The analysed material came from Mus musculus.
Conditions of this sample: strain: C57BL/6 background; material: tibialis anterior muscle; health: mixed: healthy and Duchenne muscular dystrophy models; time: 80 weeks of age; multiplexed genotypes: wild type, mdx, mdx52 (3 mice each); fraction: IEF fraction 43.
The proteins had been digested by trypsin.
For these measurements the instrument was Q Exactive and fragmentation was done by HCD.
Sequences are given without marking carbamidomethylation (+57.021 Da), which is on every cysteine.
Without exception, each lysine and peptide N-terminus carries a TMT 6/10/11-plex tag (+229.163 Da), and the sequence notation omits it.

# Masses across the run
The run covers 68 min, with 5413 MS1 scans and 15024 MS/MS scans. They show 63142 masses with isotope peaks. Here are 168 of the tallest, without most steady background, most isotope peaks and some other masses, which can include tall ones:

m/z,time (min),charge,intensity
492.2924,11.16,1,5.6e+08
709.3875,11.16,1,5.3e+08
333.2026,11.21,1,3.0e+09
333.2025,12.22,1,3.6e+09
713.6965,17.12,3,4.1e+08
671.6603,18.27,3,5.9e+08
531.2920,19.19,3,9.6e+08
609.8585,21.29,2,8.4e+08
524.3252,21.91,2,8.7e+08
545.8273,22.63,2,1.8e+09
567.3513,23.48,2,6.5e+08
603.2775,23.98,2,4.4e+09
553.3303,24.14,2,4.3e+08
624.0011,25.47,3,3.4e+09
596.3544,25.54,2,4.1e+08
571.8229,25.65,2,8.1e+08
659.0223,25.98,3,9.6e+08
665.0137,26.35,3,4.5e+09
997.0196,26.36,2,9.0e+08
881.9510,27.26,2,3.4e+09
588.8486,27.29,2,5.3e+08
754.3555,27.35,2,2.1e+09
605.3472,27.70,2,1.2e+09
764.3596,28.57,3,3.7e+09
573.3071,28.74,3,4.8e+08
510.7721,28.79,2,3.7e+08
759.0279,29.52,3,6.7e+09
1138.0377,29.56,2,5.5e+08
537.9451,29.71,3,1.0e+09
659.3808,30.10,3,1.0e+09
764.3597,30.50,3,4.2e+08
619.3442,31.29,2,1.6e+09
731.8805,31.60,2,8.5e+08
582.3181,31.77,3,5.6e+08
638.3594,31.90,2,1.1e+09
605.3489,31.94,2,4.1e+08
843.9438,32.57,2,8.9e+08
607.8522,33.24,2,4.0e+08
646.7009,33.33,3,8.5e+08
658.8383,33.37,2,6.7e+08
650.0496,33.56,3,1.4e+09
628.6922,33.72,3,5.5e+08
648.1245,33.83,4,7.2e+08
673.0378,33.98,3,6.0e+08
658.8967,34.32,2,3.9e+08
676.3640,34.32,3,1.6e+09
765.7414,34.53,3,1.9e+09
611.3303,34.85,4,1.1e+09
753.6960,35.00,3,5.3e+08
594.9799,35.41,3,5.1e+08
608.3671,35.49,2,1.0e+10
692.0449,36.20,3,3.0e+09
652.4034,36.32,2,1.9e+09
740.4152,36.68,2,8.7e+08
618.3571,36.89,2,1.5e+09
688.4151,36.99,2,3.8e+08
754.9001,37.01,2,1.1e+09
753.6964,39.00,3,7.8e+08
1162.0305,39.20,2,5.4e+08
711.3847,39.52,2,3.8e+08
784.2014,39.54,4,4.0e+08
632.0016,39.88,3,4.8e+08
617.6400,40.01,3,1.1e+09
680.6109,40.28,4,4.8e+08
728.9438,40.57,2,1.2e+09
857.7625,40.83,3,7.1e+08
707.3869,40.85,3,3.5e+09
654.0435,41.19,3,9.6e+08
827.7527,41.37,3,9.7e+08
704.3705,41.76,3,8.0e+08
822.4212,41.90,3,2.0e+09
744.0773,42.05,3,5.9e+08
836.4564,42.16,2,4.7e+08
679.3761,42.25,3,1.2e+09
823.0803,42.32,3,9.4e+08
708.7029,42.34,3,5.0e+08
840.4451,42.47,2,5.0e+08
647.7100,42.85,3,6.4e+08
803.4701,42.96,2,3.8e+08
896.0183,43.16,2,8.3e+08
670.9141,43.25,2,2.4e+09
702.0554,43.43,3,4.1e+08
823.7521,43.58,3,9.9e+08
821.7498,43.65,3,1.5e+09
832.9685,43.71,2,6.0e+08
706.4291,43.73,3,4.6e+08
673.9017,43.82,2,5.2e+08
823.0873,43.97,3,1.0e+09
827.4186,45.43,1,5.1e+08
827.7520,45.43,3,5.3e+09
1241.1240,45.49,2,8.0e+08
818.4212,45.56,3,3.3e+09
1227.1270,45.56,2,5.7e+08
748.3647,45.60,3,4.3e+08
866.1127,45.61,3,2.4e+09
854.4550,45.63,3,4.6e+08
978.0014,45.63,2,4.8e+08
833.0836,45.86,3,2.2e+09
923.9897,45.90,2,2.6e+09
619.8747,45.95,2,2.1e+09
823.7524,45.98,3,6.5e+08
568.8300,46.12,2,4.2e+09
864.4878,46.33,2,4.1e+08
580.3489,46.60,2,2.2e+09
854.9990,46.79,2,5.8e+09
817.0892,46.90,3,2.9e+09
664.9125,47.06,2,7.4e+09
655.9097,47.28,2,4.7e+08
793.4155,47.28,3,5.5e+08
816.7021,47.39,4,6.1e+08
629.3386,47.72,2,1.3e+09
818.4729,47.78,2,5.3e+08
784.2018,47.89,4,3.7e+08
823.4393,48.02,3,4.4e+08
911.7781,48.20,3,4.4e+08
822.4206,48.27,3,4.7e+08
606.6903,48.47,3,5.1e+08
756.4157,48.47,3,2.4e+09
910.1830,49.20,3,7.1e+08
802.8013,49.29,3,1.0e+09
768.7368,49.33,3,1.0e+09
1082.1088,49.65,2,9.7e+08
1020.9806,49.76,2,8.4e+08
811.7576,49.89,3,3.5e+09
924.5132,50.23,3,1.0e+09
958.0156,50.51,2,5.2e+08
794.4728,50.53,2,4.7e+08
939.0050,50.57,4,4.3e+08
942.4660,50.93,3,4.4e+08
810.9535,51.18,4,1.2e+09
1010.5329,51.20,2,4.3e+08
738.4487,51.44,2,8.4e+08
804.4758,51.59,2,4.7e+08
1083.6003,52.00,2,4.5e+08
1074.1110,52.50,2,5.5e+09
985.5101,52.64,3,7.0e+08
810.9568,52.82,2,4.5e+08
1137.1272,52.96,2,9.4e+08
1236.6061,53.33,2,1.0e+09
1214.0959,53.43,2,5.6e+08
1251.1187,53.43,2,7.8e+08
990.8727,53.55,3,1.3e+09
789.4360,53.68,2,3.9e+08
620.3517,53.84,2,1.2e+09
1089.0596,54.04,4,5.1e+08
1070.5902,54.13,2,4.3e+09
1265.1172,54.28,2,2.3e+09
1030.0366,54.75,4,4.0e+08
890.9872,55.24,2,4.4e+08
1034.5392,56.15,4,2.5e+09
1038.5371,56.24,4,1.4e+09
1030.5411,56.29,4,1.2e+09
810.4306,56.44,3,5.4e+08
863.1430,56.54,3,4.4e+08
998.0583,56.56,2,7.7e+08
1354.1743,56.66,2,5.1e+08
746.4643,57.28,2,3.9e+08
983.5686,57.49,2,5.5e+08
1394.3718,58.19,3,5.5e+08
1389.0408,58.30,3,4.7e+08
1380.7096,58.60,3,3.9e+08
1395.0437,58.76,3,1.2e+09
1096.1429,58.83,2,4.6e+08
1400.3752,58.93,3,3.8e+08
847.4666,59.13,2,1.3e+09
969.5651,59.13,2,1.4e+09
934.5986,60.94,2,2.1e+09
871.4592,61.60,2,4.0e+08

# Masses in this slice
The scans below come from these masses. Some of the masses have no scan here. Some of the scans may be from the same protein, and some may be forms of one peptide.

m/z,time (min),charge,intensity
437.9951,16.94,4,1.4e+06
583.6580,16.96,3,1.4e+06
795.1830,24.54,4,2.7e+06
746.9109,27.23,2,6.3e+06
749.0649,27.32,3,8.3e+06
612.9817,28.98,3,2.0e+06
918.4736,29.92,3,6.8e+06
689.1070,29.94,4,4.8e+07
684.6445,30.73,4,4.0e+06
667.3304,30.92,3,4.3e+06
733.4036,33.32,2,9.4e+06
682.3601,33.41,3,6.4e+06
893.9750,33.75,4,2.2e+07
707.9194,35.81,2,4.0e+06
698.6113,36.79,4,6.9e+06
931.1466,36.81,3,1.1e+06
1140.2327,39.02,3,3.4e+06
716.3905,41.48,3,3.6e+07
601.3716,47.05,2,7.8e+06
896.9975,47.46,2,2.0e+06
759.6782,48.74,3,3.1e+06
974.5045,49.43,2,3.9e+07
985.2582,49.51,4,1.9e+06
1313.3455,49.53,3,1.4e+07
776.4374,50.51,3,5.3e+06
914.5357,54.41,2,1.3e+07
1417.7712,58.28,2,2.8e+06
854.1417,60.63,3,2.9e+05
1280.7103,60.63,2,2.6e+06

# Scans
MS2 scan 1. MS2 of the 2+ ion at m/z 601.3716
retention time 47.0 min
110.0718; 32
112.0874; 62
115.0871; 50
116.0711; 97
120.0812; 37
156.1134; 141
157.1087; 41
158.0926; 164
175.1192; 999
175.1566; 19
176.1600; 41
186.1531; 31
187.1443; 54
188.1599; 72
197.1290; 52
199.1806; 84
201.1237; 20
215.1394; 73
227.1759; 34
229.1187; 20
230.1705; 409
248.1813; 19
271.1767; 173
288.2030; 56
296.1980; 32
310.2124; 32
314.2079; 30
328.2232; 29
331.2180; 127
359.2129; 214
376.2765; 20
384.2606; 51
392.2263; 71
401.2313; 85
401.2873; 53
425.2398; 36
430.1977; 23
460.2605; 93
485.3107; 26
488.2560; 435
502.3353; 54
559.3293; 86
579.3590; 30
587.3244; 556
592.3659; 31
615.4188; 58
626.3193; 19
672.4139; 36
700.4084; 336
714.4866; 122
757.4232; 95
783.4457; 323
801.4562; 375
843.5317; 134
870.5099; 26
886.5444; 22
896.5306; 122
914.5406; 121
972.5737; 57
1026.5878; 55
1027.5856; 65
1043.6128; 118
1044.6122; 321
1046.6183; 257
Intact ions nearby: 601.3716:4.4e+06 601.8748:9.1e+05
Shortlist: {"EEVITLIR": 0.99}
Source protein: Ras GTPase-activating-like protein IQGAP1 (Iqgap1, Q9JKF1)
Interpreted peaks: 112.0874 = immonium R-17, 157.1087 = y1-18, 158.0926 = y1-17, 175.1192 = y1, 187.1443 = IT-28 internal, 197.1290 = IT-18 internal, 199.1806 = LI-28 internal, 201.1237 = EV-28 internal, 215.1394 = IT internal, 227.1759 = LI internal, 229.1187 = EV internal, 230.1705 = cleaved tag, 271.1767 = y2-17, 288.2030 = y2, 296.1980 = VIT-18 internal, 310.2124 = ITL-18 internal, 314.2079 = VIT internal, 328.2232 = ITL internal, 331.2180 = a1, 359.2129 = b1, 384.2606 = y3-17, 401.2873 = y3, 460.2605 = a2, 485.3107 = y4-17, 488.2560 = b2, 502.3353 = y4, 559.3293 = a3, 587.3244 = b3, 592.3659 = p-18^2+, 615.4188 = y5, 672.4139 = a4, 700.4084 = b4, 714.4866 = y6, 783.4457 = b5-18, 801.4562 = b5, 843.5317 = y7, 886.5444 = a6, 896.5306 = b6-18, 914.5406 = b6

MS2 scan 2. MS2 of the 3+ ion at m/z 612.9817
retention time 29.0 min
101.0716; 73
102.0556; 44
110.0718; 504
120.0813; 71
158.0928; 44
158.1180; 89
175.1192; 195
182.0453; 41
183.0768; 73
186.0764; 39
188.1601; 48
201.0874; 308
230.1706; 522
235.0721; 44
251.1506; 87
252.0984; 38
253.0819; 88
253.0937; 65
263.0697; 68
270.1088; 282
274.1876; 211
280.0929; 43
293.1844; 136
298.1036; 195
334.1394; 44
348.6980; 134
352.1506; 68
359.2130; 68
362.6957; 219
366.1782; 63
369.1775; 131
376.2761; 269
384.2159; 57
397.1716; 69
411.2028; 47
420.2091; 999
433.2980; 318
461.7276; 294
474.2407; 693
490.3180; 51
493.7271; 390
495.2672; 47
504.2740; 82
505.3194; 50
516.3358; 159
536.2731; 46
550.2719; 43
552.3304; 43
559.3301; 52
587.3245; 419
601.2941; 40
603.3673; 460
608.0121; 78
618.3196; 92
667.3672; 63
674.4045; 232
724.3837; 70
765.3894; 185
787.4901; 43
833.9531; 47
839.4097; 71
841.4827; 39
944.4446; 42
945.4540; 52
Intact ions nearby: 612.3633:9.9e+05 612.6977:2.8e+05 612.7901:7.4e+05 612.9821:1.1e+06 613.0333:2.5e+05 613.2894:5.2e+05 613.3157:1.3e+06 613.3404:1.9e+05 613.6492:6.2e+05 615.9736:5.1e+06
Shortlist: {"EDLHDM[+15.9949]LASM[+15.9949]GK": 0.99}
Source protein: Myosin, light chain 12A, regulatory, non-sarcomeric (Myl12a, Q6ZWQ9)
Interpreted peaks: 102.0556 = immonium E, 110.0718 = immonium H, 230.1706 = cleaved tag, 251.1506 = LH internal, 253.0937 = HD internal, 263.0697 = DM[+15.9949] internal, 359.2130 = b1, 362.6957 = b4^2+, 366.1782 = DLH internal, 376.2761 = y1, 411.2028 = b5-18^2+, 420.2091 = b5^2+, 433.2980 = y2, 474.2407 = b2, 493.7271 = b6^2+, 516.3358 = y3-64, 550.2719 = b7^2+, 559.3301 = a3, 587.3245 = b3, 603.3673 = y4-64, 667.3672 = y4, 674.4045 = y5-64, 724.3837 = b4, 787.4901 = y6-64, 839.4097 = b5

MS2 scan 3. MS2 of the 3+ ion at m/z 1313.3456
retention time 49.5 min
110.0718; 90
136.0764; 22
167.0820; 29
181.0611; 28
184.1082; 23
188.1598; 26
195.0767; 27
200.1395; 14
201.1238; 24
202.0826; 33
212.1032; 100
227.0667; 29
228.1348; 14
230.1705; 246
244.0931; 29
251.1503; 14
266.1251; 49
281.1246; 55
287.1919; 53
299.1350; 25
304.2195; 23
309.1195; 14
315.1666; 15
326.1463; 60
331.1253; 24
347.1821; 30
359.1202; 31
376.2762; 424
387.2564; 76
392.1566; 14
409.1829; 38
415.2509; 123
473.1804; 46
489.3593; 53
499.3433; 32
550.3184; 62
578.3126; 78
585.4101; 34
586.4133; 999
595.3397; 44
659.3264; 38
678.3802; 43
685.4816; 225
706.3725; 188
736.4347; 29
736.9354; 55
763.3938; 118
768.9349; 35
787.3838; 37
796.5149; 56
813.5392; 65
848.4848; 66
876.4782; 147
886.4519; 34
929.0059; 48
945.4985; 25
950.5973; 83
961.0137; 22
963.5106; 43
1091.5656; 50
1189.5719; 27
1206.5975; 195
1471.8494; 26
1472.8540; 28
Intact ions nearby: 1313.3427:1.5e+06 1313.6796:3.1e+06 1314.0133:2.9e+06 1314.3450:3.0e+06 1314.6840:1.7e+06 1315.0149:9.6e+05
Shortlist: {"GQYQGLSQDPNSLSNLDQDLPNNM[+15.9949]IHQVPIK": 0.99}
Source protein: UDP-glucose:glycoprotein glucosyltransferase 1 (Uggt1, Q6P5E4)
Interpreted peaks: 110.0718 = immonium H, 136.0764 = immonium Y, 184.1082 = PN-28 internal, 200.1395 = NL-28 internal, 201.1238 = LS internal, 202.0826 = NS internal, 212.1032 = PN internal, 228.1348 = NL internal, 230.1705 = cleaved tag, 244.0931 = QD internal, 251.1503 = IH internal, 266.1251 = HQ internal, 281.1246 = PNS-18 internal, 287.1919 = b1, 299.1350 = PNS internal, 315.1666 = NSL internal, 326.1463 = PNN internal, 331.1253 = SQD internal, 359.1202 = DQD internal, 376.2762 = y1, 387.2564 = a2, 415.2509 = b2, 473.1804 = PNNM[+15.9949] internal, 489.3593 = y2, 550.3184 = a3, 578.3126 = b3, 586.4133 = y3, 678.3802 = a4, 685.4816 = y4, 706.3725 = b4, 763.3938 = b5, 796.5149 = y5-17, 813.5392 = y5, 848.4848 = a6, 876.4782 = b6, 945.4985 = b7-18, 950.5973 = y6, 963.5106 = b7, 1091.5656 = b8, 1189.5719 = b9-17, 1206.5975 = b9, 1471.8494 = y11-64, 1472.8540 = y11-64 M+1

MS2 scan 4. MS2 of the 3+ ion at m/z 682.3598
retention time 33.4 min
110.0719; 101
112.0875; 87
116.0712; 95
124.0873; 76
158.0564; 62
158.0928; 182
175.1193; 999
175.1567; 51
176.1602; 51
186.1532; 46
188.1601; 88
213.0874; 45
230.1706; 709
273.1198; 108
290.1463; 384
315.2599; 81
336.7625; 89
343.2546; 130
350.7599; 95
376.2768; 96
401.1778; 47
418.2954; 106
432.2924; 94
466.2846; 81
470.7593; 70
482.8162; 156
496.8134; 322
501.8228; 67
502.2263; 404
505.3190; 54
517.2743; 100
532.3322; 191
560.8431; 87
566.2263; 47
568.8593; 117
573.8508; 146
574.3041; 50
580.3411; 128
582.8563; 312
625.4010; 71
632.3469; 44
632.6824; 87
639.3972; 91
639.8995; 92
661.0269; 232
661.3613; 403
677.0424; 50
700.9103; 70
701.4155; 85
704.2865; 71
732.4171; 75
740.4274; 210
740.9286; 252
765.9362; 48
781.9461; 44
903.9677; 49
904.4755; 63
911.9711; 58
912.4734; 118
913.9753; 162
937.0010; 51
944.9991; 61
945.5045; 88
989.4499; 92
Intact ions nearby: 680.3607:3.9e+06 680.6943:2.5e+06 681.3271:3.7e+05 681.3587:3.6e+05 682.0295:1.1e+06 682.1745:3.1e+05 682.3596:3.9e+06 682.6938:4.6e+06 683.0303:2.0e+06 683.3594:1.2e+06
Shortlist: {"LKYEATISDM[+15.9949]EDR": 0.99}
Source protein: Myosin-14 (Myh14, Q6URW6)
Interpreted peaks: 112.0875 = immonium R-17, 158.0928 = y1-17, 175.1193 = y1, 230.1706 = cleaved tag, 273.1198 = y2-17, 290.1463 = y2, 315.2599 = a1, 343.2546 = b1, 350.7599 = b2^2+, 401.1778 = y3-18, 432.2924 = b3^2+, 496.8134 = b4^2+, 502.2263 = y4-64, 532.3322 = b5^2+, 566.2263 = y4, 573.8508 = b6-18^2+, 582.8563 = b6^2+, 639.3972 = b7^2+, 639.8995 = b7^2+ M+1, 661.0269 = p-64^3+, 661.3613 = p-64^3+ M+1, 704.2865 = y6-64, 740.4274 = b9^2+, 740.9286 = b9^2+ M+1, 989.4499 = y9-64

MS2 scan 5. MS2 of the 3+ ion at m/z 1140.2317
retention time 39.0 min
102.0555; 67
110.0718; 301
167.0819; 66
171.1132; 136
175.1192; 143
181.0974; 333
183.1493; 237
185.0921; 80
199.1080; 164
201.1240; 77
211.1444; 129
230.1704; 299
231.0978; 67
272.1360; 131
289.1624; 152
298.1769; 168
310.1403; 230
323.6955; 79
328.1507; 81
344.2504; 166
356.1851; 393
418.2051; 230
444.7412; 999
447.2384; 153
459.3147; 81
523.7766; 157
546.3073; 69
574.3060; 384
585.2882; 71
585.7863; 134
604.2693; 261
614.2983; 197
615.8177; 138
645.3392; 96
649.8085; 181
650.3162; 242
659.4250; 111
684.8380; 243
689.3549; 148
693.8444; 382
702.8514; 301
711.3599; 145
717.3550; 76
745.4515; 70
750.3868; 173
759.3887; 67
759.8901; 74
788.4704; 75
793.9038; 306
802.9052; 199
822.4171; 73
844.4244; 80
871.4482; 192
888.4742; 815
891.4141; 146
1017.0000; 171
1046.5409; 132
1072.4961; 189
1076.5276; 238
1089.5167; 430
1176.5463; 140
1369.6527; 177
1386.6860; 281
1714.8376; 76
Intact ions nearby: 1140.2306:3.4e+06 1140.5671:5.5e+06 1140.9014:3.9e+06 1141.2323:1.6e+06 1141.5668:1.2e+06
Shortlist: {"RSNSVDTGPSSSLSTPTEPLSPTSSLGEERN": 0.90}
Source protein: Glycogen [starch] synthase, muscle (Gys1, Q9Z1E4)
Interpreted peaks: 102.0555 = immonium E, 167.0819 = PS-18 internal, 171.1132 = LG internal, 181.0974 = TP-18 internal, 183.1493 = PL-28 internal, 185.0921 = PS internal, 199.1080 = TP internal, 201.1240 = SL internal, 211.1444 = PL internal, 230.1704 = cleaved tag, 231.0978 = TE internal, 272.1360 = y2-17, 289.1624 = y2, 298.1769 = PLS internal, 310.1403 = PTE-18 internal, 328.1507 = PTE internal, 418.2051 = y3, 444.7412 = b6^2+, 523.7766 = b8^2+, 604.2693 = y5, 615.8177 = b10^2+, 684.8380 = y13-18^2+, 693.8444 = y13^2+, 702.8514 = b12^2+, 717.3550 = y6, 750.3868 = b13-18^2+, 759.3887 = b13^2+, 759.8901 = b13^2+ M+1, 793.9038 = b14-18^2+, 802.9052 = b14^2+, 844.4244 = b15-18^2+, 871.4482 = b6-17, 888.4742 = b6, 891.4141 = y8, 1017.0000 = b18^2+, 1046.5409 = b8, 1072.4961 = y10-17, 1089.5167 = y10, 1176.5463 = y11, 1369.6527 = y13-17, 1386.6860 = y13

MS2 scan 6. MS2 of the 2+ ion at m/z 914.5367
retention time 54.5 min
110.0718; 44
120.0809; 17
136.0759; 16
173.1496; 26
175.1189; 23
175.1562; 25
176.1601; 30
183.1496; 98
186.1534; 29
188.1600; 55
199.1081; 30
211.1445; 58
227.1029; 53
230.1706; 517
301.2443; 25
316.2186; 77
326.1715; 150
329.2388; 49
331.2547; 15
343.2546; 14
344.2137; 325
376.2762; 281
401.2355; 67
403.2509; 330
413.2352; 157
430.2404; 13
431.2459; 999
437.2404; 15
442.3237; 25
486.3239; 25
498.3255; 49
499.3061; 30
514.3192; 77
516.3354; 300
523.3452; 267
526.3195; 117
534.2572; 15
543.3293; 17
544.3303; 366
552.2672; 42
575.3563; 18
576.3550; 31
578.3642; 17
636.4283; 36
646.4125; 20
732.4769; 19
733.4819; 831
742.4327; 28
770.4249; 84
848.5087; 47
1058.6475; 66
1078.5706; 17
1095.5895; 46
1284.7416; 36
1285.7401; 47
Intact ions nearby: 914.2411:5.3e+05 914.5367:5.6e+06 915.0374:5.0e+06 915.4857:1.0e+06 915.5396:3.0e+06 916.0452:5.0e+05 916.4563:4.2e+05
Shortlist: {"NSIPEPIDPLFK": 0.99}
Source protein: E3 SUMO-protein ligase RanBP2 (Ranbp2, Q9ERU9)
Interpreted peaks: 120.0809 = immonium F, 183.1496 = IP-28 internal, 199.1081 = PE-28 internal, 211.1445 = IP internal, 227.1029 = PE internal, 230.1706 = cleaved tag, 316.2186 = a1, 326.1715 = PID internal, 344.2137 = b1, 376.2762 = y1, 403.2509 = a2, 413.2352 = b2-18, 431.2459 = b2, 437.2404 = IPEP internal, 516.3354 = a3, 523.3452 = y2, 526.3195 = b3-18, 544.3303 = b3, 552.2672 = PEPID internal, 636.4283 = y3, 733.4819 = y4, 742.4327 = a5, 770.4249 = b5, 848.5087 = y5, 1058.6475 = y7, 1078.5706 = b8-17, 1095.5895 = b8, 1284.7416 = y9, 1285.7401 = y9 M+1

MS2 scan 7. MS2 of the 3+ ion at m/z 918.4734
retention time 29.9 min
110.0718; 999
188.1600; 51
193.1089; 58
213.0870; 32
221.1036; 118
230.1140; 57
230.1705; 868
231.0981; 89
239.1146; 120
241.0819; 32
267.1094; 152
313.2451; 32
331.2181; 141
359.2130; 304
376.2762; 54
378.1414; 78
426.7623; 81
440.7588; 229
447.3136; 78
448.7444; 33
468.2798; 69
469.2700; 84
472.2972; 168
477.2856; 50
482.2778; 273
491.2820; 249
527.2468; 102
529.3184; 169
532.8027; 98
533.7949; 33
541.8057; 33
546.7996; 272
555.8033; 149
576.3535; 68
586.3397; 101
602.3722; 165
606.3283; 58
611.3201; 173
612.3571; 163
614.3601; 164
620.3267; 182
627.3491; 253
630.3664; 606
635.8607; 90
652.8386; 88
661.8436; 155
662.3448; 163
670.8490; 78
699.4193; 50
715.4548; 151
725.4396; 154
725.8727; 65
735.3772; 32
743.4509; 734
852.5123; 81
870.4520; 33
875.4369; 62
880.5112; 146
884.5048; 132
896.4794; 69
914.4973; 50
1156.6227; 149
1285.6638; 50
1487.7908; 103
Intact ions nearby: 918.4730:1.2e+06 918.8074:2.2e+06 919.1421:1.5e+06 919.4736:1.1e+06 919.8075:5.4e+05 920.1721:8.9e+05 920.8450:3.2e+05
Shortlist: {"ELGTLHTEETQEGSQKHEEL": 0.99}
Source protein: UDP-glucose:glycoprotein glucosyltransferase 1 (Uggt1, Q6P5E4)
Interpreted peaks: 110.0718 = immonium H, 213.0870 = TE-18 internal, 221.1036 = HT-18 internal, 230.1140 = TQ internal, 230.1705 = cleaved tag, 231.0981 = TE internal, 239.1146 = HT internal, 267.1094 = HE internal, 331.2181 = a1, 359.2130 = b1, 440.7588 = b6^2+, 472.2972 = b2, 482.2778 = b7-18^2+, 491.2820 = b7^2+, 527.2468 = y4, 529.3184 = b3, 546.7996 = b8-18^2+, 555.8033 = b8^2+, 602.3722 = a4, 611.3201 = b9-18^2+, 612.3571 = b4-18, 620.3267 = b9^2+, 630.3664 = b4, 661.8436 = b10-18^2+, 662.3448 = b10-18^2+ M+1, 670.8490 = b10^2+, 715.4548 = a5, 725.4396 = b5-18, 725.8727 = b11-18^2+, 743.4509 = b5, 852.5123 = a6, 880.5112 = b6, 884.5048 = y5, 1156.6227 = y8, 1285.6638 = y9

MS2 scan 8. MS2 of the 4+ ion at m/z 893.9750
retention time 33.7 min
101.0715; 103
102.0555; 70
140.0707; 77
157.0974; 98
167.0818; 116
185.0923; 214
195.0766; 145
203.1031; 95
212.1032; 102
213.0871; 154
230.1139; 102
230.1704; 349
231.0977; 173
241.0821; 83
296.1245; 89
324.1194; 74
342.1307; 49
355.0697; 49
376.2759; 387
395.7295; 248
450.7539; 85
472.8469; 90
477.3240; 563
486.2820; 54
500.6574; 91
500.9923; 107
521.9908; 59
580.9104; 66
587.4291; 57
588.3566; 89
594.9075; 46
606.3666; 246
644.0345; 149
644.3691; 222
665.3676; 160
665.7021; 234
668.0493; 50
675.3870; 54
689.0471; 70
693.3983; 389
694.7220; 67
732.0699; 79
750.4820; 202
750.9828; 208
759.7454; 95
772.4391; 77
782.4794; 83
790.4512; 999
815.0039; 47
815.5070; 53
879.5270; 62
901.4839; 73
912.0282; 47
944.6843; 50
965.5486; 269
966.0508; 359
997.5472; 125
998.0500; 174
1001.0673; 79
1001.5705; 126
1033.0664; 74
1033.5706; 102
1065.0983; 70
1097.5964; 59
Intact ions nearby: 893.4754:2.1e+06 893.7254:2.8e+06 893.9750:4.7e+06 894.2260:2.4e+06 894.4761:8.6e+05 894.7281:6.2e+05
Shortlist: no peptide assigned

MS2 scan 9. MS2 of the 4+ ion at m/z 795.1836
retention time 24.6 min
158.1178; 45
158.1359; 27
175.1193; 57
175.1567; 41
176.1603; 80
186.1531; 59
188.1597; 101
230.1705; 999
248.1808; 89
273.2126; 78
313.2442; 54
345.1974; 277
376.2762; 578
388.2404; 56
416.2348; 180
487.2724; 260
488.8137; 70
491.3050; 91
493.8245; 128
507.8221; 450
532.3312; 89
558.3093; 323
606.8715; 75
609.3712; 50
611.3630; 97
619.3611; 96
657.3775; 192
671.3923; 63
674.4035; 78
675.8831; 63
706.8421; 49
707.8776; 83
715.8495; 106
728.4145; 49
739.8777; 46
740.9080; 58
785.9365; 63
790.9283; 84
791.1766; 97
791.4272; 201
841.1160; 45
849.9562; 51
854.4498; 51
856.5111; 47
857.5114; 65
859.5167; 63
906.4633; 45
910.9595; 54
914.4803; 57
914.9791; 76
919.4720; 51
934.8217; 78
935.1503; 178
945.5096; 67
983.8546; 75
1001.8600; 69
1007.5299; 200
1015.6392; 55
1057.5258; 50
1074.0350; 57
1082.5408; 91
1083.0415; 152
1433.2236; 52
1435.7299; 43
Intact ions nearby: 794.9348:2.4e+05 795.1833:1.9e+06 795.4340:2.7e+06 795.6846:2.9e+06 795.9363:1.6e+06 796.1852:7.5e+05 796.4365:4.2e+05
Shortlist: {"DAAAVKPTENNEEESASKQDK": 0.99}
Source protein: Eukaryotic translation initiation factor 5B (Eif5b, Q05D44)
Interpreted peaks: 230.1705 = cleaved tag, 345.1974 = b1, 376.2762 = y1, 388.2404 = a2, 416.2348 = b2, 487.2724 = b3, 488.8137 = y4^2+, 491.3050 = y2, 507.8221 = b6^2+, 532.3312 = y5^2+, 558.3093 = b4, 606.8715 = b8^2+, 611.3630 = y7^2+, 619.3611 = y3, 657.3775 = b5, 671.3923 = b9^2+, 675.8831 = y8^2+, 728.4145 = b10^2+, 790.9283 = p-17^4+, 791.1766 = p-17^4+ M+1, 791.4272 = p-17^4+ M+2, 841.1160 = y16^3+, 849.9562 = b12^2+, 914.4803 = b13^2+, 914.9791 = b13^2+ M+1, 934.8217 = b20^3+, 935.1503 = b20^3+ M+1, 1074.0350 = y15-17^2+, 1082.5408 = y15^2+, 1083.0415 = y15^2+ M+1

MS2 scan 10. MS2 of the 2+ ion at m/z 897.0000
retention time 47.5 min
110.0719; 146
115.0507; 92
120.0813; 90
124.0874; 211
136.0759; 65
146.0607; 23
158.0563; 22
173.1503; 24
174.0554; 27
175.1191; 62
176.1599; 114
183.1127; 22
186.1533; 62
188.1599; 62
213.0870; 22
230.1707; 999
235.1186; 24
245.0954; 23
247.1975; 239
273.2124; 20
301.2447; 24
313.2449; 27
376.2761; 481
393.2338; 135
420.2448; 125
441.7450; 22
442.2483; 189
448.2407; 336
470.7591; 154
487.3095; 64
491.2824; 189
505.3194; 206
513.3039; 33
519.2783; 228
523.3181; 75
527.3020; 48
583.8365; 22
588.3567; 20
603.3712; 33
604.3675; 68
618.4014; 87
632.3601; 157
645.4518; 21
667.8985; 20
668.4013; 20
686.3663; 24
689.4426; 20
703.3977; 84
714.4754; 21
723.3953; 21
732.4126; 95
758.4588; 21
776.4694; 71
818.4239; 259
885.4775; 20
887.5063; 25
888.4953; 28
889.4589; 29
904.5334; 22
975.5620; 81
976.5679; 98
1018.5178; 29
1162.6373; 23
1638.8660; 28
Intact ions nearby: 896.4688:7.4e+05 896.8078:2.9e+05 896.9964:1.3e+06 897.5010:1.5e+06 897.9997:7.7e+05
Shortlist: {"W[+31.9898]AIADAQSAIEK": 0.90}
Source protein: Son of sevenless homolog 1 (Sos1, Q62245) (or a close relative)
Interpreted peaks: 230.1707 = cleaved tag, 376.2761 = y1, 420.2448 = a1, 448.2407 = b1, 487.3095 = y2-18, 491.2824 = a2, 505.3194 = y2, 519.2783 = b2, 604.3675 = a3, 618.4014 = y3, 632.3601 = b3, 689.4426 = y4, 703.3977 = b4, 758.4588 = y5-18, 776.4694 = y5, 818.4239 = b5, 887.5063 = y6-17, 888.4953 = p-17^2+, 889.4589 = b6, 904.5334 = y6, 975.5620 = y7, 976.5679 = y7 M+1

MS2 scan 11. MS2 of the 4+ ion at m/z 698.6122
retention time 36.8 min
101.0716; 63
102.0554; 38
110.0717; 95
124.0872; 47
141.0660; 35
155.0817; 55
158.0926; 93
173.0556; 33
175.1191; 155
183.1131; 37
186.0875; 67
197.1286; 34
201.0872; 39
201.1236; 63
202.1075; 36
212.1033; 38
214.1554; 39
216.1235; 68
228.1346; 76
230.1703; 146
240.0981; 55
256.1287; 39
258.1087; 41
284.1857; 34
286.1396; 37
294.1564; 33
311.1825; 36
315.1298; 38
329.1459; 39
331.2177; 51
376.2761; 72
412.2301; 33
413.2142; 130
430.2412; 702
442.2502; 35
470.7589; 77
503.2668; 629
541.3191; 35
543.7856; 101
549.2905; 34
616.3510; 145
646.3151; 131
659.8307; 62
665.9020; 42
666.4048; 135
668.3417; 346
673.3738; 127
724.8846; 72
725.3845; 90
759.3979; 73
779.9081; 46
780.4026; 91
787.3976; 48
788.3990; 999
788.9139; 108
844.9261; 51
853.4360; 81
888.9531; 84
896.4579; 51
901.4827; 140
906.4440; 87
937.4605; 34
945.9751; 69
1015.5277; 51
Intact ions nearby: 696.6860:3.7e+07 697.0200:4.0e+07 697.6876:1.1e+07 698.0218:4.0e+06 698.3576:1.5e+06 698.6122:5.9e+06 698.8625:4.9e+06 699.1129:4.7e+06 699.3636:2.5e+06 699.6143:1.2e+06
Shortlist: {"TGDLGDINAEQLPGREHLSEPGTR": 0.99}
Source protein: Phospholipase A-2-activating protein (Plaa, P27612)
Interpreted peaks: 101.0716 = immonium Q, 102.0554 = immonium E, 110.0717 = immonium H, 155.0817 = PG internal, 158.0926 = y1-17, 173.0556 = GD internal, 175.1191 = y1, 183.1131 = LS-18 internal, 186.0875 = NA internal, 201.0872 = AE internal, 201.1236 = LS internal, 228.1346 = IN internal, 230.1703 = cleaved tag, 240.0981 = EQ-18 internal, 256.1287 = PGT internal, 258.1087 = EQ internal, 286.1396 = GDL internal, 311.1825 = PGR internal, 315.1298 = NAE internal, 329.1459 = AEQ internal, 331.2177 = b1, 412.2301 = y4-18, 413.2142 = y4-17, 430.2412 = y4, 503.2668 = b3, 616.3510 = b4, 646.3151 = y6, 659.8307 = y12-17^2+, 668.3417 = y12^2+, 673.3738 = b5, 724.8846 = y13^2+, 725.3845 = y13^2+ M+1, 759.3979 = y7, 779.9081 = y14-18^2+, 780.4026 = y14-17^2+, 788.3990 = b6, 788.9139 = y14^2+, 844.9261 = y15-17^2+, 853.4360 = y15^2+, 888.9531 = y16^2+, 896.4579 = y8, 901.4827 = b7, 937.4605 = y17-17^2+, 945.9751 = y17^2+, 1015.5277 = b8

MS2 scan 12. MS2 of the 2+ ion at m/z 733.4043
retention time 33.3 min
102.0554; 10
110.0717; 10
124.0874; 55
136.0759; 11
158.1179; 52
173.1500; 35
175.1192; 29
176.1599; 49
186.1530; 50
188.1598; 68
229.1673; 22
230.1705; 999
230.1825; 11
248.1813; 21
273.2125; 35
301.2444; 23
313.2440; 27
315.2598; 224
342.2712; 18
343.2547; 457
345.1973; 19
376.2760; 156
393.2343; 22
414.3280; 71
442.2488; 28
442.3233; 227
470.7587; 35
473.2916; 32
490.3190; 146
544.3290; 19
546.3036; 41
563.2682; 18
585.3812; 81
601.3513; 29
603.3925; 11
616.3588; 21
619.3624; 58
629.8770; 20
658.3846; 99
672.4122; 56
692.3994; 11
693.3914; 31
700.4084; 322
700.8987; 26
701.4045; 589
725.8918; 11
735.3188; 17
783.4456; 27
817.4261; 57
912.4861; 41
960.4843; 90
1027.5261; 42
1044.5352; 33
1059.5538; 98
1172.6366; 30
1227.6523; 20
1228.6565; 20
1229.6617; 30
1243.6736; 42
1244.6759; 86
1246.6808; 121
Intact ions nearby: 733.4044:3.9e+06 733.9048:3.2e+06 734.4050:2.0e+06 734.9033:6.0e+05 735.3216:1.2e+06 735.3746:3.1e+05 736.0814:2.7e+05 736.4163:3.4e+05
Shortlist: {"LVE[+14.0157]DM[+15.9949]ENK": 0.90}
Source protein: F-actin-capping protein subunit beta (Capzb, P47757)
Interpreted peaks: 102.0554 = immonium E, 230.1705 = cleaved tag, 315.2598 = a1, 343.2547 = b1, 376.2760 = y1, 414.3280 = a2, 442.3233 = b2, 473.2916 = y2-17, 490.3190 = y2, 585.3812 = b3, 601.3513 = y3-18, 619.3624 = y3, 672.4122 = a4, 700.4084 = b4, 701.4045 = p-64^2+, 783.4456 = b5-64, 817.4261 = y5-64, 912.4861 = b6-64, 960.4843 = y6-64, 1059.5538 = y7-64

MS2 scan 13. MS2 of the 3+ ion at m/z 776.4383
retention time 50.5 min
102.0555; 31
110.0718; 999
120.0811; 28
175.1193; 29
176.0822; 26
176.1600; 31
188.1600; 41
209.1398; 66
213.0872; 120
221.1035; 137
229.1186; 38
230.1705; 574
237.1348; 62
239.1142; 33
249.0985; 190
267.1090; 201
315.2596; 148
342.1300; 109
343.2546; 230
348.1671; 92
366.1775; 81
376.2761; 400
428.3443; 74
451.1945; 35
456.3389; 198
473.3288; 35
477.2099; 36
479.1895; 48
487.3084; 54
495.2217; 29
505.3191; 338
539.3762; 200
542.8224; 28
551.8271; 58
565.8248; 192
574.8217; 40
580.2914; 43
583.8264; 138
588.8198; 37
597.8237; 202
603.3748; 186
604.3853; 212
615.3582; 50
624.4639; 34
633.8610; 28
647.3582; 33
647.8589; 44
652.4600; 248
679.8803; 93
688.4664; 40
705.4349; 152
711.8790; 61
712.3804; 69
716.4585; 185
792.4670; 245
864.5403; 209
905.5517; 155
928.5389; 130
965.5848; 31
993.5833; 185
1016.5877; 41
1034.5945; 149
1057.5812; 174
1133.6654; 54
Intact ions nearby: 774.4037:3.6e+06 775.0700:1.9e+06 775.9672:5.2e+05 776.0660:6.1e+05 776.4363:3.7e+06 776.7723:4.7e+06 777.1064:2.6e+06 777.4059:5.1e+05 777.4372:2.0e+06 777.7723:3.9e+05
Shortlist: {"IIM[+15.9949]LPDEHVELSTVEK": 0.99}
Source protein: Serpin B6 (Serpinb6, Q60854)
Interpreted peaks: 102.0555 = immonium E, 110.0718 = immonium H, 209.1398 = HV-28 internal, 213.0872 = PD internal, 229.1186 = VE internal, 230.1705 = cleaved tag, 237.1348 = HV internal, 239.1142 = EH-28 internal, 249.0985 = EH-18 internal, 267.1090 = EH internal, 315.2596 = a1, 342.1300 = PDE internal, 343.2546 = b1, 348.1671 = EHV-18 internal, 366.1775 = EHV internal, 376.2761 = y1, 428.3443 = a2, 456.3389 = b2, 479.1895 = PDEH internal, 487.3084 = y2-18, 495.2217 = EHVE internal, 505.3191 = y2, 539.3762 = b3-64, 588.8198 = b8-18^2+, 597.8237 = b8^2+, 603.3748 = b3, 604.3853 = y3, 647.3582 = b9^2+, 647.8589 = b9^2+ M+1, 652.4600 = b4-64, 688.4664 = a4, 705.4349 = y4, 711.8790 = b10^2+, 712.3804 = b10^2+ M+1, 716.4585 = b4, 792.4670 = y5, 864.5403 = b6-64, 905.5517 = y6, 928.5389 = b6, 993.5833 = b7-64, 1016.5877 = y7-18, 1034.5945 = y7, 1057.5812 = b7, 1133.6654 = y8

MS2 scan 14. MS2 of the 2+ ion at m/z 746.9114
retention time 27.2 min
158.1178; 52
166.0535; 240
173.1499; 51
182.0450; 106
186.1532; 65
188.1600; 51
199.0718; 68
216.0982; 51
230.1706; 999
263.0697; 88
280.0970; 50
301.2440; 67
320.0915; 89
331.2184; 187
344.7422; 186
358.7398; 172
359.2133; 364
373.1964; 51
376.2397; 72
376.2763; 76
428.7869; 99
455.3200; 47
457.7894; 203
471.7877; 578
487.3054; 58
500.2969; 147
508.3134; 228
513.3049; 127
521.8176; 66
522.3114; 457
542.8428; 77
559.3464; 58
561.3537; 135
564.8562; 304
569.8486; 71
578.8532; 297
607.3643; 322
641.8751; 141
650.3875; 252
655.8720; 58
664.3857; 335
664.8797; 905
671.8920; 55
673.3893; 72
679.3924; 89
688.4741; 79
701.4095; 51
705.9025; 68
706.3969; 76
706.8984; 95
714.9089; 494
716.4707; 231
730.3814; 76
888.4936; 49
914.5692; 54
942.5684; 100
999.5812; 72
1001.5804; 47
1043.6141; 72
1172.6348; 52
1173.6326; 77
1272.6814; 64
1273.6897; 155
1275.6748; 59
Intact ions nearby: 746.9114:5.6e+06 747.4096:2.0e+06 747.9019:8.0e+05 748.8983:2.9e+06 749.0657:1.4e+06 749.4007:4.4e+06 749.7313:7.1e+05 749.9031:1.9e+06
Shortlist: {"EKPETLGNM[+15.9949]": 0.99}
Source protein: Large ribosomal subunit protein uL3-like (Rpl3l, E9PWZ3)
Interpreted peaks: 166.0535 = y1, 216.0982 = y2-64, 230.1706 = cleaved tag, 263.0697 = y2-17, 280.0970 = y2, 320.0915 = y3-17, 331.2184 = a1, 359.2133 = b1, 471.7877 = b4^2+, 513.3049 = b5-18^2+, 522.3114 = b5^2+, 569.8486 = b6-18^2+, 578.8532 = b6^2+, 607.3643 = b7^2+, 655.8720 = b8-17^2+, 664.3857 = b8^2+, 688.4741 = a2, 714.9089 = p-64^2+, 716.4707 = b2, 914.5692 = a4, 942.5684 = b4, 1043.6141 = b5

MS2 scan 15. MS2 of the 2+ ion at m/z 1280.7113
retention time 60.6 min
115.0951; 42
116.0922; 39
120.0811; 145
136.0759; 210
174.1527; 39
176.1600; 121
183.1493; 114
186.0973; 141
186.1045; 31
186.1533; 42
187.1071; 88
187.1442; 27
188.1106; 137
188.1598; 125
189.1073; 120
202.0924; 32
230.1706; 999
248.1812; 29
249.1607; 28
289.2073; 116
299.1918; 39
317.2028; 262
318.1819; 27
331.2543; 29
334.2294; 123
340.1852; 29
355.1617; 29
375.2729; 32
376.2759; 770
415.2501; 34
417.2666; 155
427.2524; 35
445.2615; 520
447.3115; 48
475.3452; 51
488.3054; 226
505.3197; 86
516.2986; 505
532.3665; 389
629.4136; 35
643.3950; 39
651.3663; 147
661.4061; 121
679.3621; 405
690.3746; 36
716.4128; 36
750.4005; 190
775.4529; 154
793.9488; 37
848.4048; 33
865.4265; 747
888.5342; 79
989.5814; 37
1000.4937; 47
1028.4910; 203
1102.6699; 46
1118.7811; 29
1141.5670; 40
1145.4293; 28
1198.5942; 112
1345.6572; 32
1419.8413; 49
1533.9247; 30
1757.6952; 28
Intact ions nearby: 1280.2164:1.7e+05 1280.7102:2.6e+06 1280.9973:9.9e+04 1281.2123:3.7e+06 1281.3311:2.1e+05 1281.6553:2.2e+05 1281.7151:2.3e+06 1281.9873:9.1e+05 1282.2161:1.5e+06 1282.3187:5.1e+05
Shortlist: {"SQAYADYIGFILTLNEGVK": 0.99}
Source protein: Serine/threonine-protein phosphatase 2A activator (Ptpa, P58389)
Interpreted peaks: 120.0811 = immonium F, 136.0759 = immonium Y, 230.1706 = cleaved tag, 289.2073 = a1, 317.2028 = b1, 318.1819 = IGF internal, 376.2759 = y1, 417.2666 = a2, 427.2524 = b2-18, 445.2615 = b2, 475.3452 = y2, 488.3054 = a3, 516.2986 = b3, 532.3665 = y3, 643.3950 = y4-18, 651.3663 = a4, 661.4061 = y4, 679.3621 = b4, 750.4005 = b5, 775.4529 = y5, 848.4048 = b6-17, 865.4265 = b6, 888.5342 = y6, 989.5814 = y7, 1000.4937 = a7, 1028.4910 = b7, 1102.6699 = y8, 1141.5670 = b8, 1198.5942 = b9, 1345.6572 = b10, 1419.8413 = y11

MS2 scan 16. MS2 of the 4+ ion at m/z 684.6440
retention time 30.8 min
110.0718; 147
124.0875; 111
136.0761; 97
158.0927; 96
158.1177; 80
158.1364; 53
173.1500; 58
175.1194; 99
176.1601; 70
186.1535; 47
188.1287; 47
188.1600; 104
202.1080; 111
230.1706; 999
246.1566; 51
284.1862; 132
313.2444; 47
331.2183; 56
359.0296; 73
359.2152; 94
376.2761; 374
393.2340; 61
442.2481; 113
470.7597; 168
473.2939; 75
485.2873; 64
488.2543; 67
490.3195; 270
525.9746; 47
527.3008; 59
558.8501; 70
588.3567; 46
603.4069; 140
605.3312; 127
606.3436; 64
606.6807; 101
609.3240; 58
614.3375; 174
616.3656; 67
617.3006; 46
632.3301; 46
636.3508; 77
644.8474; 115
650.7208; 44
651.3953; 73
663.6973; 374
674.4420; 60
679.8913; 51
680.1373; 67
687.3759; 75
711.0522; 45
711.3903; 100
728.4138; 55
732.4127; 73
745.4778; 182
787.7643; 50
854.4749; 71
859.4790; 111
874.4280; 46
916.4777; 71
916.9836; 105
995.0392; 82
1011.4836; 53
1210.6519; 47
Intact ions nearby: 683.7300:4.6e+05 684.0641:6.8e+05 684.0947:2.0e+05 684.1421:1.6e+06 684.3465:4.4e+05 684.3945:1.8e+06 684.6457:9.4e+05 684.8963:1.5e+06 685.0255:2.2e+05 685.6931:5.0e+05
Shortlist: {"EEEKNEKLEGDAALNK at M+2": 0.99}
Source protein: Protein SGT1 homolog (Sugt1, Q9CX34)
Interpreted peaks: 230.1706 = cleaved tag, 331.2183 = a1, 359.2152 = b1, 376.2761 = y1, 473.2939 = y2-17, 488.2543 = b2, 490.3195 = y2, 603.4069 = y3, 606.3436 = b9^3+, 606.6807 = b9^3+ M+1, 609.3240 = b6^2+, 617.3006 = b3, 663.6973 = b11^3+, 674.4420 = y4, 679.8913 = p-17^4+, 680.1373 = p-17^4+ M+1, 687.3759 = b12^3+, 711.0522 = b13^3+, 711.3903 = b13^3+ M+1, 745.4778 = y5, 995.0392 = b11^2+

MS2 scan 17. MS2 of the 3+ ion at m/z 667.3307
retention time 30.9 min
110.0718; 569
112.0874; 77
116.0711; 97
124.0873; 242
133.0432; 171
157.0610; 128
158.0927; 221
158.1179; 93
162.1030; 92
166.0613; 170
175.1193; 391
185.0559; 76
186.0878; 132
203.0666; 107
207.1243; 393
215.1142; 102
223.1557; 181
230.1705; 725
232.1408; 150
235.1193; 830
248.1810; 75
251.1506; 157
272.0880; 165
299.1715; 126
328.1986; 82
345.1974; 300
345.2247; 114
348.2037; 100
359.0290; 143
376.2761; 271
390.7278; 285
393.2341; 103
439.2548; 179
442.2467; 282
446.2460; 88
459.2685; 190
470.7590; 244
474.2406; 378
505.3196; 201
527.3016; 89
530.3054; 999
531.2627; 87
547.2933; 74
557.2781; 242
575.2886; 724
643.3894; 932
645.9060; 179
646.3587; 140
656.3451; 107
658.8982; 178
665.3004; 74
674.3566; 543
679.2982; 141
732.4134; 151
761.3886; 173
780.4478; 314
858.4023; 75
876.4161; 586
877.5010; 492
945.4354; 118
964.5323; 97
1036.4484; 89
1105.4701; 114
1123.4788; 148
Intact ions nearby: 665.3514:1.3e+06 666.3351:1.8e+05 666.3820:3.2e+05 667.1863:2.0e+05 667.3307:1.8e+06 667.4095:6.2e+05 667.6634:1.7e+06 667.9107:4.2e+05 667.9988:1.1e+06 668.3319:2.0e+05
Shortlist: {"DETVSDCSPHIANIGR": 0.99}
Source protein: F-actin-capping protein subunit beta (Capzb, P47757)
Interpreted peaks: 110.0718 = immonium H, 112.0874 = immonium R-17, 133.0432 = immonium C(cam), 158.0927 = y1-17, 175.1193 = y1, 185.0559 = SD-18 internal, 186.0878 = AN internal, 203.0666 = SD internal, 207.1243 = PH-28 internal, 215.1142 = y2-17, 223.1557 = HI-28 internal, 230.1705 = cleaved tag, 232.1408 = y2, 235.1193 = PH internal, 251.1506 = HI internal, 299.1715 = IAN internal, 328.1986 = y3-17, 345.1974 = b1, 345.2247 = y3, 348.2037 = PHI internal, 390.7278 = y7^2+, 439.2548 = y8^2+, 446.2460 = a2, 459.2685 = y4, 474.2406 = b2, 530.3054 = y5, 547.2933 = a3, 557.2781 = b3-18, 575.2886 = b3, 643.3894 = y6, 646.3587 = a4, 656.3451 = b4-18, 674.3566 = b4, 679.2982 = b10^2+, 761.3886 = b5, 780.4478 = y7, 858.4023 = b6-18, 876.4161 = b6, 877.5010 = y8, 964.5323 = y9, 1036.4484 = b7, 1105.4701 = b8-18, 1123.4788 = b8

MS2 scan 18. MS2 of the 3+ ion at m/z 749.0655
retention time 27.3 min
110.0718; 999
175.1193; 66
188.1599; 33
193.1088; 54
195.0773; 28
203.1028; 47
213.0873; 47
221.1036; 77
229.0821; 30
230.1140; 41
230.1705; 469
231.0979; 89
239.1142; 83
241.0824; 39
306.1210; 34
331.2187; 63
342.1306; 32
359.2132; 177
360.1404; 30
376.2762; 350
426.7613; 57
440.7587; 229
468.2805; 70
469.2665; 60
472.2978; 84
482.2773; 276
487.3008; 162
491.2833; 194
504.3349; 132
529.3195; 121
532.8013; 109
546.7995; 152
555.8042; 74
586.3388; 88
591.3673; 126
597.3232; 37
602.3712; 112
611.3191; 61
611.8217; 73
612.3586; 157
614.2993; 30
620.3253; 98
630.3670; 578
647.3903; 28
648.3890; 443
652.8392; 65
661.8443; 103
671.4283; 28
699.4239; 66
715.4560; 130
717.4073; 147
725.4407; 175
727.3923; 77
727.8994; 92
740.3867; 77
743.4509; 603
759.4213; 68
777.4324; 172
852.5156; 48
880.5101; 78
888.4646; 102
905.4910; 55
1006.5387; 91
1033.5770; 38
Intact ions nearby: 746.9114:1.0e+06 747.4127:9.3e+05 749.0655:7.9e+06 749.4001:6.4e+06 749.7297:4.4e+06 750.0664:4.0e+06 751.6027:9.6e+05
Compared with scan 7, this peptide measures about 508.22 Da lighter. Shared peaks include scan 7's b3, b4, b5, b6, b6^2+, b7^2+, b8^2+ and b9^2+. Moved by the same mass: that scan's y5 to 376.2762 (y1 here), y8 to 648.3890 (y4 here), y9 to 777.4324 (y5 here).
Shortlist: {"ELGTLHTEETQEGSQK": 0.99}
Source protein: UDP-glucose:glycoprotein glucosyltransferase 1 (Uggt1, Q6P5E4)
Interpreted peaks: 110.0718 = immonium H, 203.1028 = TE-28 internal, 213.0873 = TE-18 internal, 221.1036 = HT-18 internal, 230.1140 = TQ internal, 230.1705 = cleaved tag, 231.0979 = TE internal, 239.1142 = HT internal, 331.2187 = a1, 342.1306 = TEE-18 internal, 359.2132 = b1, 360.1404 = TEE internal, 376.2762 = y1, 440.7587 = b6^2+, 472.2978 = b2, 482.2773 = b7-18^2+, 491.2833 = b7^2+, 504.3349 = y2, 529.3195 = b3, 546.7995 = b8-18^2+, 555.8042 = b8^2+, 591.3673 = y3, 602.3712 = a4, 611.3191 = b9-18^2+, 611.8217 = b9-18^2+ M+1, 612.3586 = b4-18, 620.3253 = b9^2+, 630.3670 = b4, 648.3890 = y4, 661.8443 = b10-18^2+, 715.4560 = a5, 725.4407 = b5-18, 743.4509 = b5, 759.4213 = y5-18, 777.4324 = y5, 852.5156 = a6, 880.5101 = b6, 888.4646 = y6-17, 905.4910 = y6, 1006.5387 = y7

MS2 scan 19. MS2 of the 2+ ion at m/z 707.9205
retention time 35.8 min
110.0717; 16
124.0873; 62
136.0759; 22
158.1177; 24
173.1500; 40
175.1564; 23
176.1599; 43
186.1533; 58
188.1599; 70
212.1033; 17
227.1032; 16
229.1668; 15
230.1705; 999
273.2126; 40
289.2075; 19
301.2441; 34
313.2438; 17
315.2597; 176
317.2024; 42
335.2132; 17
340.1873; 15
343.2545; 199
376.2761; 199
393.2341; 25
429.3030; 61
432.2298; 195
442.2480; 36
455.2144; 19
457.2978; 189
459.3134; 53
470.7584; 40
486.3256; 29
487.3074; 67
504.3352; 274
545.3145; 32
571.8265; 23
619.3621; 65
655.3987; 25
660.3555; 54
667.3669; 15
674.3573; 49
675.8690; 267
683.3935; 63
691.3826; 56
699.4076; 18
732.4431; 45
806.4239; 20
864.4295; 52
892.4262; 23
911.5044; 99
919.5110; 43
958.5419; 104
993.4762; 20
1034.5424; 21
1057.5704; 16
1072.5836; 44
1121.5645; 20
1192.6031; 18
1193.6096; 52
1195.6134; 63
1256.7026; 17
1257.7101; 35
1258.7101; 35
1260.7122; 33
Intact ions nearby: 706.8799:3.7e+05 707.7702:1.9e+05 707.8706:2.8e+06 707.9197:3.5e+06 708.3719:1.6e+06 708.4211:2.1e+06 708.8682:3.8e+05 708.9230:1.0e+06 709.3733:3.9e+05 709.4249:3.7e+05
Shortlist: {"INPELN[+0.9840]QK": 0.99}
Source protein: Dual specificity mitogen-activated protein kinase kinase 6 (Map2k6, P70236) (or a close relative)
Interpreted peaks: 230.1705 = cleaved tag, 315.2597 = a1, 340.1873 = PEL internal, 343.2545 = b1, 376.2761 = y1, 429.3030 = a2, 455.2144 = PELN[+0.9840] internal, 457.2978 = b2, 486.3256 = y2-18, 487.3074 = y2-17, 504.3352 = y2, 619.3621 = y3, 655.3987 = a4, 683.3935 = b4, 699.4076 = p-17^2+, 732.4431 = y4, 911.5044 = b6, 958.5419 = y6, 1072.5836 = y7

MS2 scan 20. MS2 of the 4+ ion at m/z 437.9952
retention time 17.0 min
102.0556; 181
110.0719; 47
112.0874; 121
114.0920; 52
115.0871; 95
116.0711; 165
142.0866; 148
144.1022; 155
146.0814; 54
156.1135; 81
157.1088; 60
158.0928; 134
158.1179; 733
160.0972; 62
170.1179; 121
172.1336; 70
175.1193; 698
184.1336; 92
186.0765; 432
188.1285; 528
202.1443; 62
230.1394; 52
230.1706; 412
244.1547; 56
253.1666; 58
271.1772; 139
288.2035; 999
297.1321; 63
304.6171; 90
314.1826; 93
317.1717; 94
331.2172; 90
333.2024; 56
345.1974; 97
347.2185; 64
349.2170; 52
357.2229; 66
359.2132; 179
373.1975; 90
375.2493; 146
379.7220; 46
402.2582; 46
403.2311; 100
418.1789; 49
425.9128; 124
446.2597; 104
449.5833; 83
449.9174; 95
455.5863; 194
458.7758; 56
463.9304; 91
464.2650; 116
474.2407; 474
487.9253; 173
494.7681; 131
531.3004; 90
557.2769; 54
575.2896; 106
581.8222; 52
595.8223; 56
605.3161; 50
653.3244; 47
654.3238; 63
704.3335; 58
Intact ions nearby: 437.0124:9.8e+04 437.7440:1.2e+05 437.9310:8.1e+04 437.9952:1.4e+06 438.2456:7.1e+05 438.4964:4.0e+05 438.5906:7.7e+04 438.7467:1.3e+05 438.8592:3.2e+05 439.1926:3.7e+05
Shortlist: {"EDTEKERDLR": 0.99}
Source protein: Troponin I, fast skeletal muscle (Tnni2, P13412)
Interpreted peaks: 102.0556 = immonium E, 112.0874 = immonium R-17, 157.1088 = y1-18, 158.0928 = y1-17, 175.1193 = y1, 230.1706 = cleaved tag, 271.1772 = y2-17, 288.2035 = y2, 331.2172 = a1, 349.2170 = y6^3+, 359.2132 = b1, 403.2311 = y3, 425.9128 = y8^3+, 449.5833 = b7^3+, 449.9174 = b7^3+ M+1, 474.2407 = b2, 487.9253 = b8^3+, 531.3004 = b5^2+, 557.2769 = b3-18, 575.2896 = b3, 595.8223 = b6^2+, 704.3335 = b4

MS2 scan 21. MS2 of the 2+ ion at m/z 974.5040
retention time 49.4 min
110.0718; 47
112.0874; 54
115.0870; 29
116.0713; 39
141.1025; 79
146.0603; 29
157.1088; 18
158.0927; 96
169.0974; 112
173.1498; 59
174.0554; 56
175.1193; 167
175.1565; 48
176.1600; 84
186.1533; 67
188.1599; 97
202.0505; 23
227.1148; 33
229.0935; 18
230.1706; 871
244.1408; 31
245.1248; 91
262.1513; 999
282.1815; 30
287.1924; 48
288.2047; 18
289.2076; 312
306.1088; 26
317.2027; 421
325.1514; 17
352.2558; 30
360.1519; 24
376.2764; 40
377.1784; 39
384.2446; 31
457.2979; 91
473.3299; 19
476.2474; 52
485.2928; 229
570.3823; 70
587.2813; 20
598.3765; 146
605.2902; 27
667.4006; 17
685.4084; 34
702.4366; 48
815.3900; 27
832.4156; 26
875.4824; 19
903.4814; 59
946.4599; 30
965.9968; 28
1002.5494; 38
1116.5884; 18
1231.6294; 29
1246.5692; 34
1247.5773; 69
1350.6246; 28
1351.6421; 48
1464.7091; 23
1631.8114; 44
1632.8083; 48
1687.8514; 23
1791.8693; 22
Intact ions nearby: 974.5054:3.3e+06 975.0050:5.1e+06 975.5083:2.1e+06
Shortlist: {"SPAISW[+31.9898]VNNLEVDSR": 0.90}
Source protein: UDP-glucose:glycoprotein glucosyltransferase 1 (Uggt1, Q6P5E4)
Interpreted peaks: 112.0874 = immonium R-17, 141.1025 = PA-28 internal, 157.1088 = y1-18, 158.0927 = y1-17, 169.0974 = PA internal, 175.1193 = y1, 229.0935 = NN internal, 230.1706 = cleaved tag, 244.1408 = y2-18, 245.1248 = y2-17, 262.1513 = y2, 282.1815 = PAI internal, 289.2076 = a1, 306.1088 = SW[+31.9898] internal, 317.2027 = b1, 360.1519 = y3-17, 377.1784 = y3, 457.2979 = a3, 476.2474 = y4, 485.2928 = b3, 570.3823 = a4, 587.2813 = y5-18, 598.3765 = b4, 605.2902 = y5, 667.4006 = b5-18, 685.4084 = b5, 815.3900 = y7-17, 832.4156 = y7, 875.4824 = a6, 903.4814 = b6, 946.4599 = y8, 965.9968 = p-17^2+, 1002.5494 = b7, 1116.5884 = b8, 1246.5692 = y10-17, 1350.6246 = y11, 1631.8114 = y14, 1632.8083 = y14 M+1

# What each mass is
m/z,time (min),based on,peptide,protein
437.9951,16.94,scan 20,EDTEKERDLR,Tnni2
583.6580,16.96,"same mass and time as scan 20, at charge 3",EDTEKERDLR,Tnni2
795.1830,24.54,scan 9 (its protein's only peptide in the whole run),DAAAVKPTENNEEESASKQDK,Eif5b (rests on one peptide)
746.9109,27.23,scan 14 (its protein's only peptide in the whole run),EKPETLGNM[+15.9949],Rpl3l (rests on one peptide)
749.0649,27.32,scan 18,ELGTLHTEETQEGSQK,Uggt1
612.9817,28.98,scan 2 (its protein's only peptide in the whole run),EDLHDM[+15.9949]LASM[+15.9949]GK,Myl12a (rests on one peptide)
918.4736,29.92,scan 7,ELGTLHTEETQEGSQKHEEL,Uggt1
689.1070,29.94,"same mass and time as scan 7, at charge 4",ELGTLHTEETQEGSQKHEEL,Uggt1
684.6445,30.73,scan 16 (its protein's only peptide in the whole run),EEEKNEKLEGDAALNK at M+2,Sugt1 (rests on one peptide)
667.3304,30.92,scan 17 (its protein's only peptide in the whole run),DETVSDCSPHIANIGR,Capzb (rests on one peptide)
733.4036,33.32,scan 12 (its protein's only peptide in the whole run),LVE[+14.0157]DM[+15.9949]ENK,Capzb (rests on one peptide)
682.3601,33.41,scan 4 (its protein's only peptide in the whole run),LKYEATISDM[+15.9949]EDR,Myh14 (rests on one peptide)
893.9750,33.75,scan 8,unknown,-
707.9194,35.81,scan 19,INPELN[+0.9840]QK,Map2k6 (or a close relative)
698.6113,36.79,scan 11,TGDLGDINAEQLPGREHLSEPGTR,Plaa
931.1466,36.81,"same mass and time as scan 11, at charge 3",TGDLGDINAEQLPGREHLSEPGTR,Plaa
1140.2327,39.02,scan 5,RSNSVDTGPSSSLSTPTEPLSPTSSLGEERN,Gys1
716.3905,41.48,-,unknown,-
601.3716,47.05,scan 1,EEVITLIR,Iqgap1
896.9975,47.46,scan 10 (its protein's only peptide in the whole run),W[+31.9898]AIADAQSAIEK,Sos1 (or a close relative) (rests on one peptide)
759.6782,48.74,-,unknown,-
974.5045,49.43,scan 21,SPAISW[+31.9898]VNNLEVDSR,Uggt1
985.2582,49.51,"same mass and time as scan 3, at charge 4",GQYQGLSQDPNSLSNLDQDLPNNM[+15.9949]IHQVPIK,Uggt1
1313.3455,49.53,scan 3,GQYQGLSQDPNSLSNLDQDLPNNM[+15.9949]IHQVPIK,Uggt1
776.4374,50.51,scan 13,IIM[+15.9949]LPDEHVELSTVEK,Serpinb6
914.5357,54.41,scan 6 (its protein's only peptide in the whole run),NSIPEPIDPLFK,Ranbp2 (rests on one peptide)
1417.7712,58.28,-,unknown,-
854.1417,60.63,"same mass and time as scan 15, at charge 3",SQAYADYIGFILTLNEGVK,Ptpa
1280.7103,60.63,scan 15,SQAYADYIGFILTLNEGVK,Ptpa

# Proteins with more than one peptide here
- Scans 3, 7, 18 and 21: 4 peptides of UDP-glucose:glycoprotein glucosyltransferase 1 (Uggt1, Q6P5E4). These scans cover residues 455-469, 1436-1466 and 1532-1551 of its 1551 residues.
- Scans 12 and 17: 2 peptides of F-actin-capping protein subunit beta (Capzb, P47757). These scans cover residues 200-223 of its 277 residues.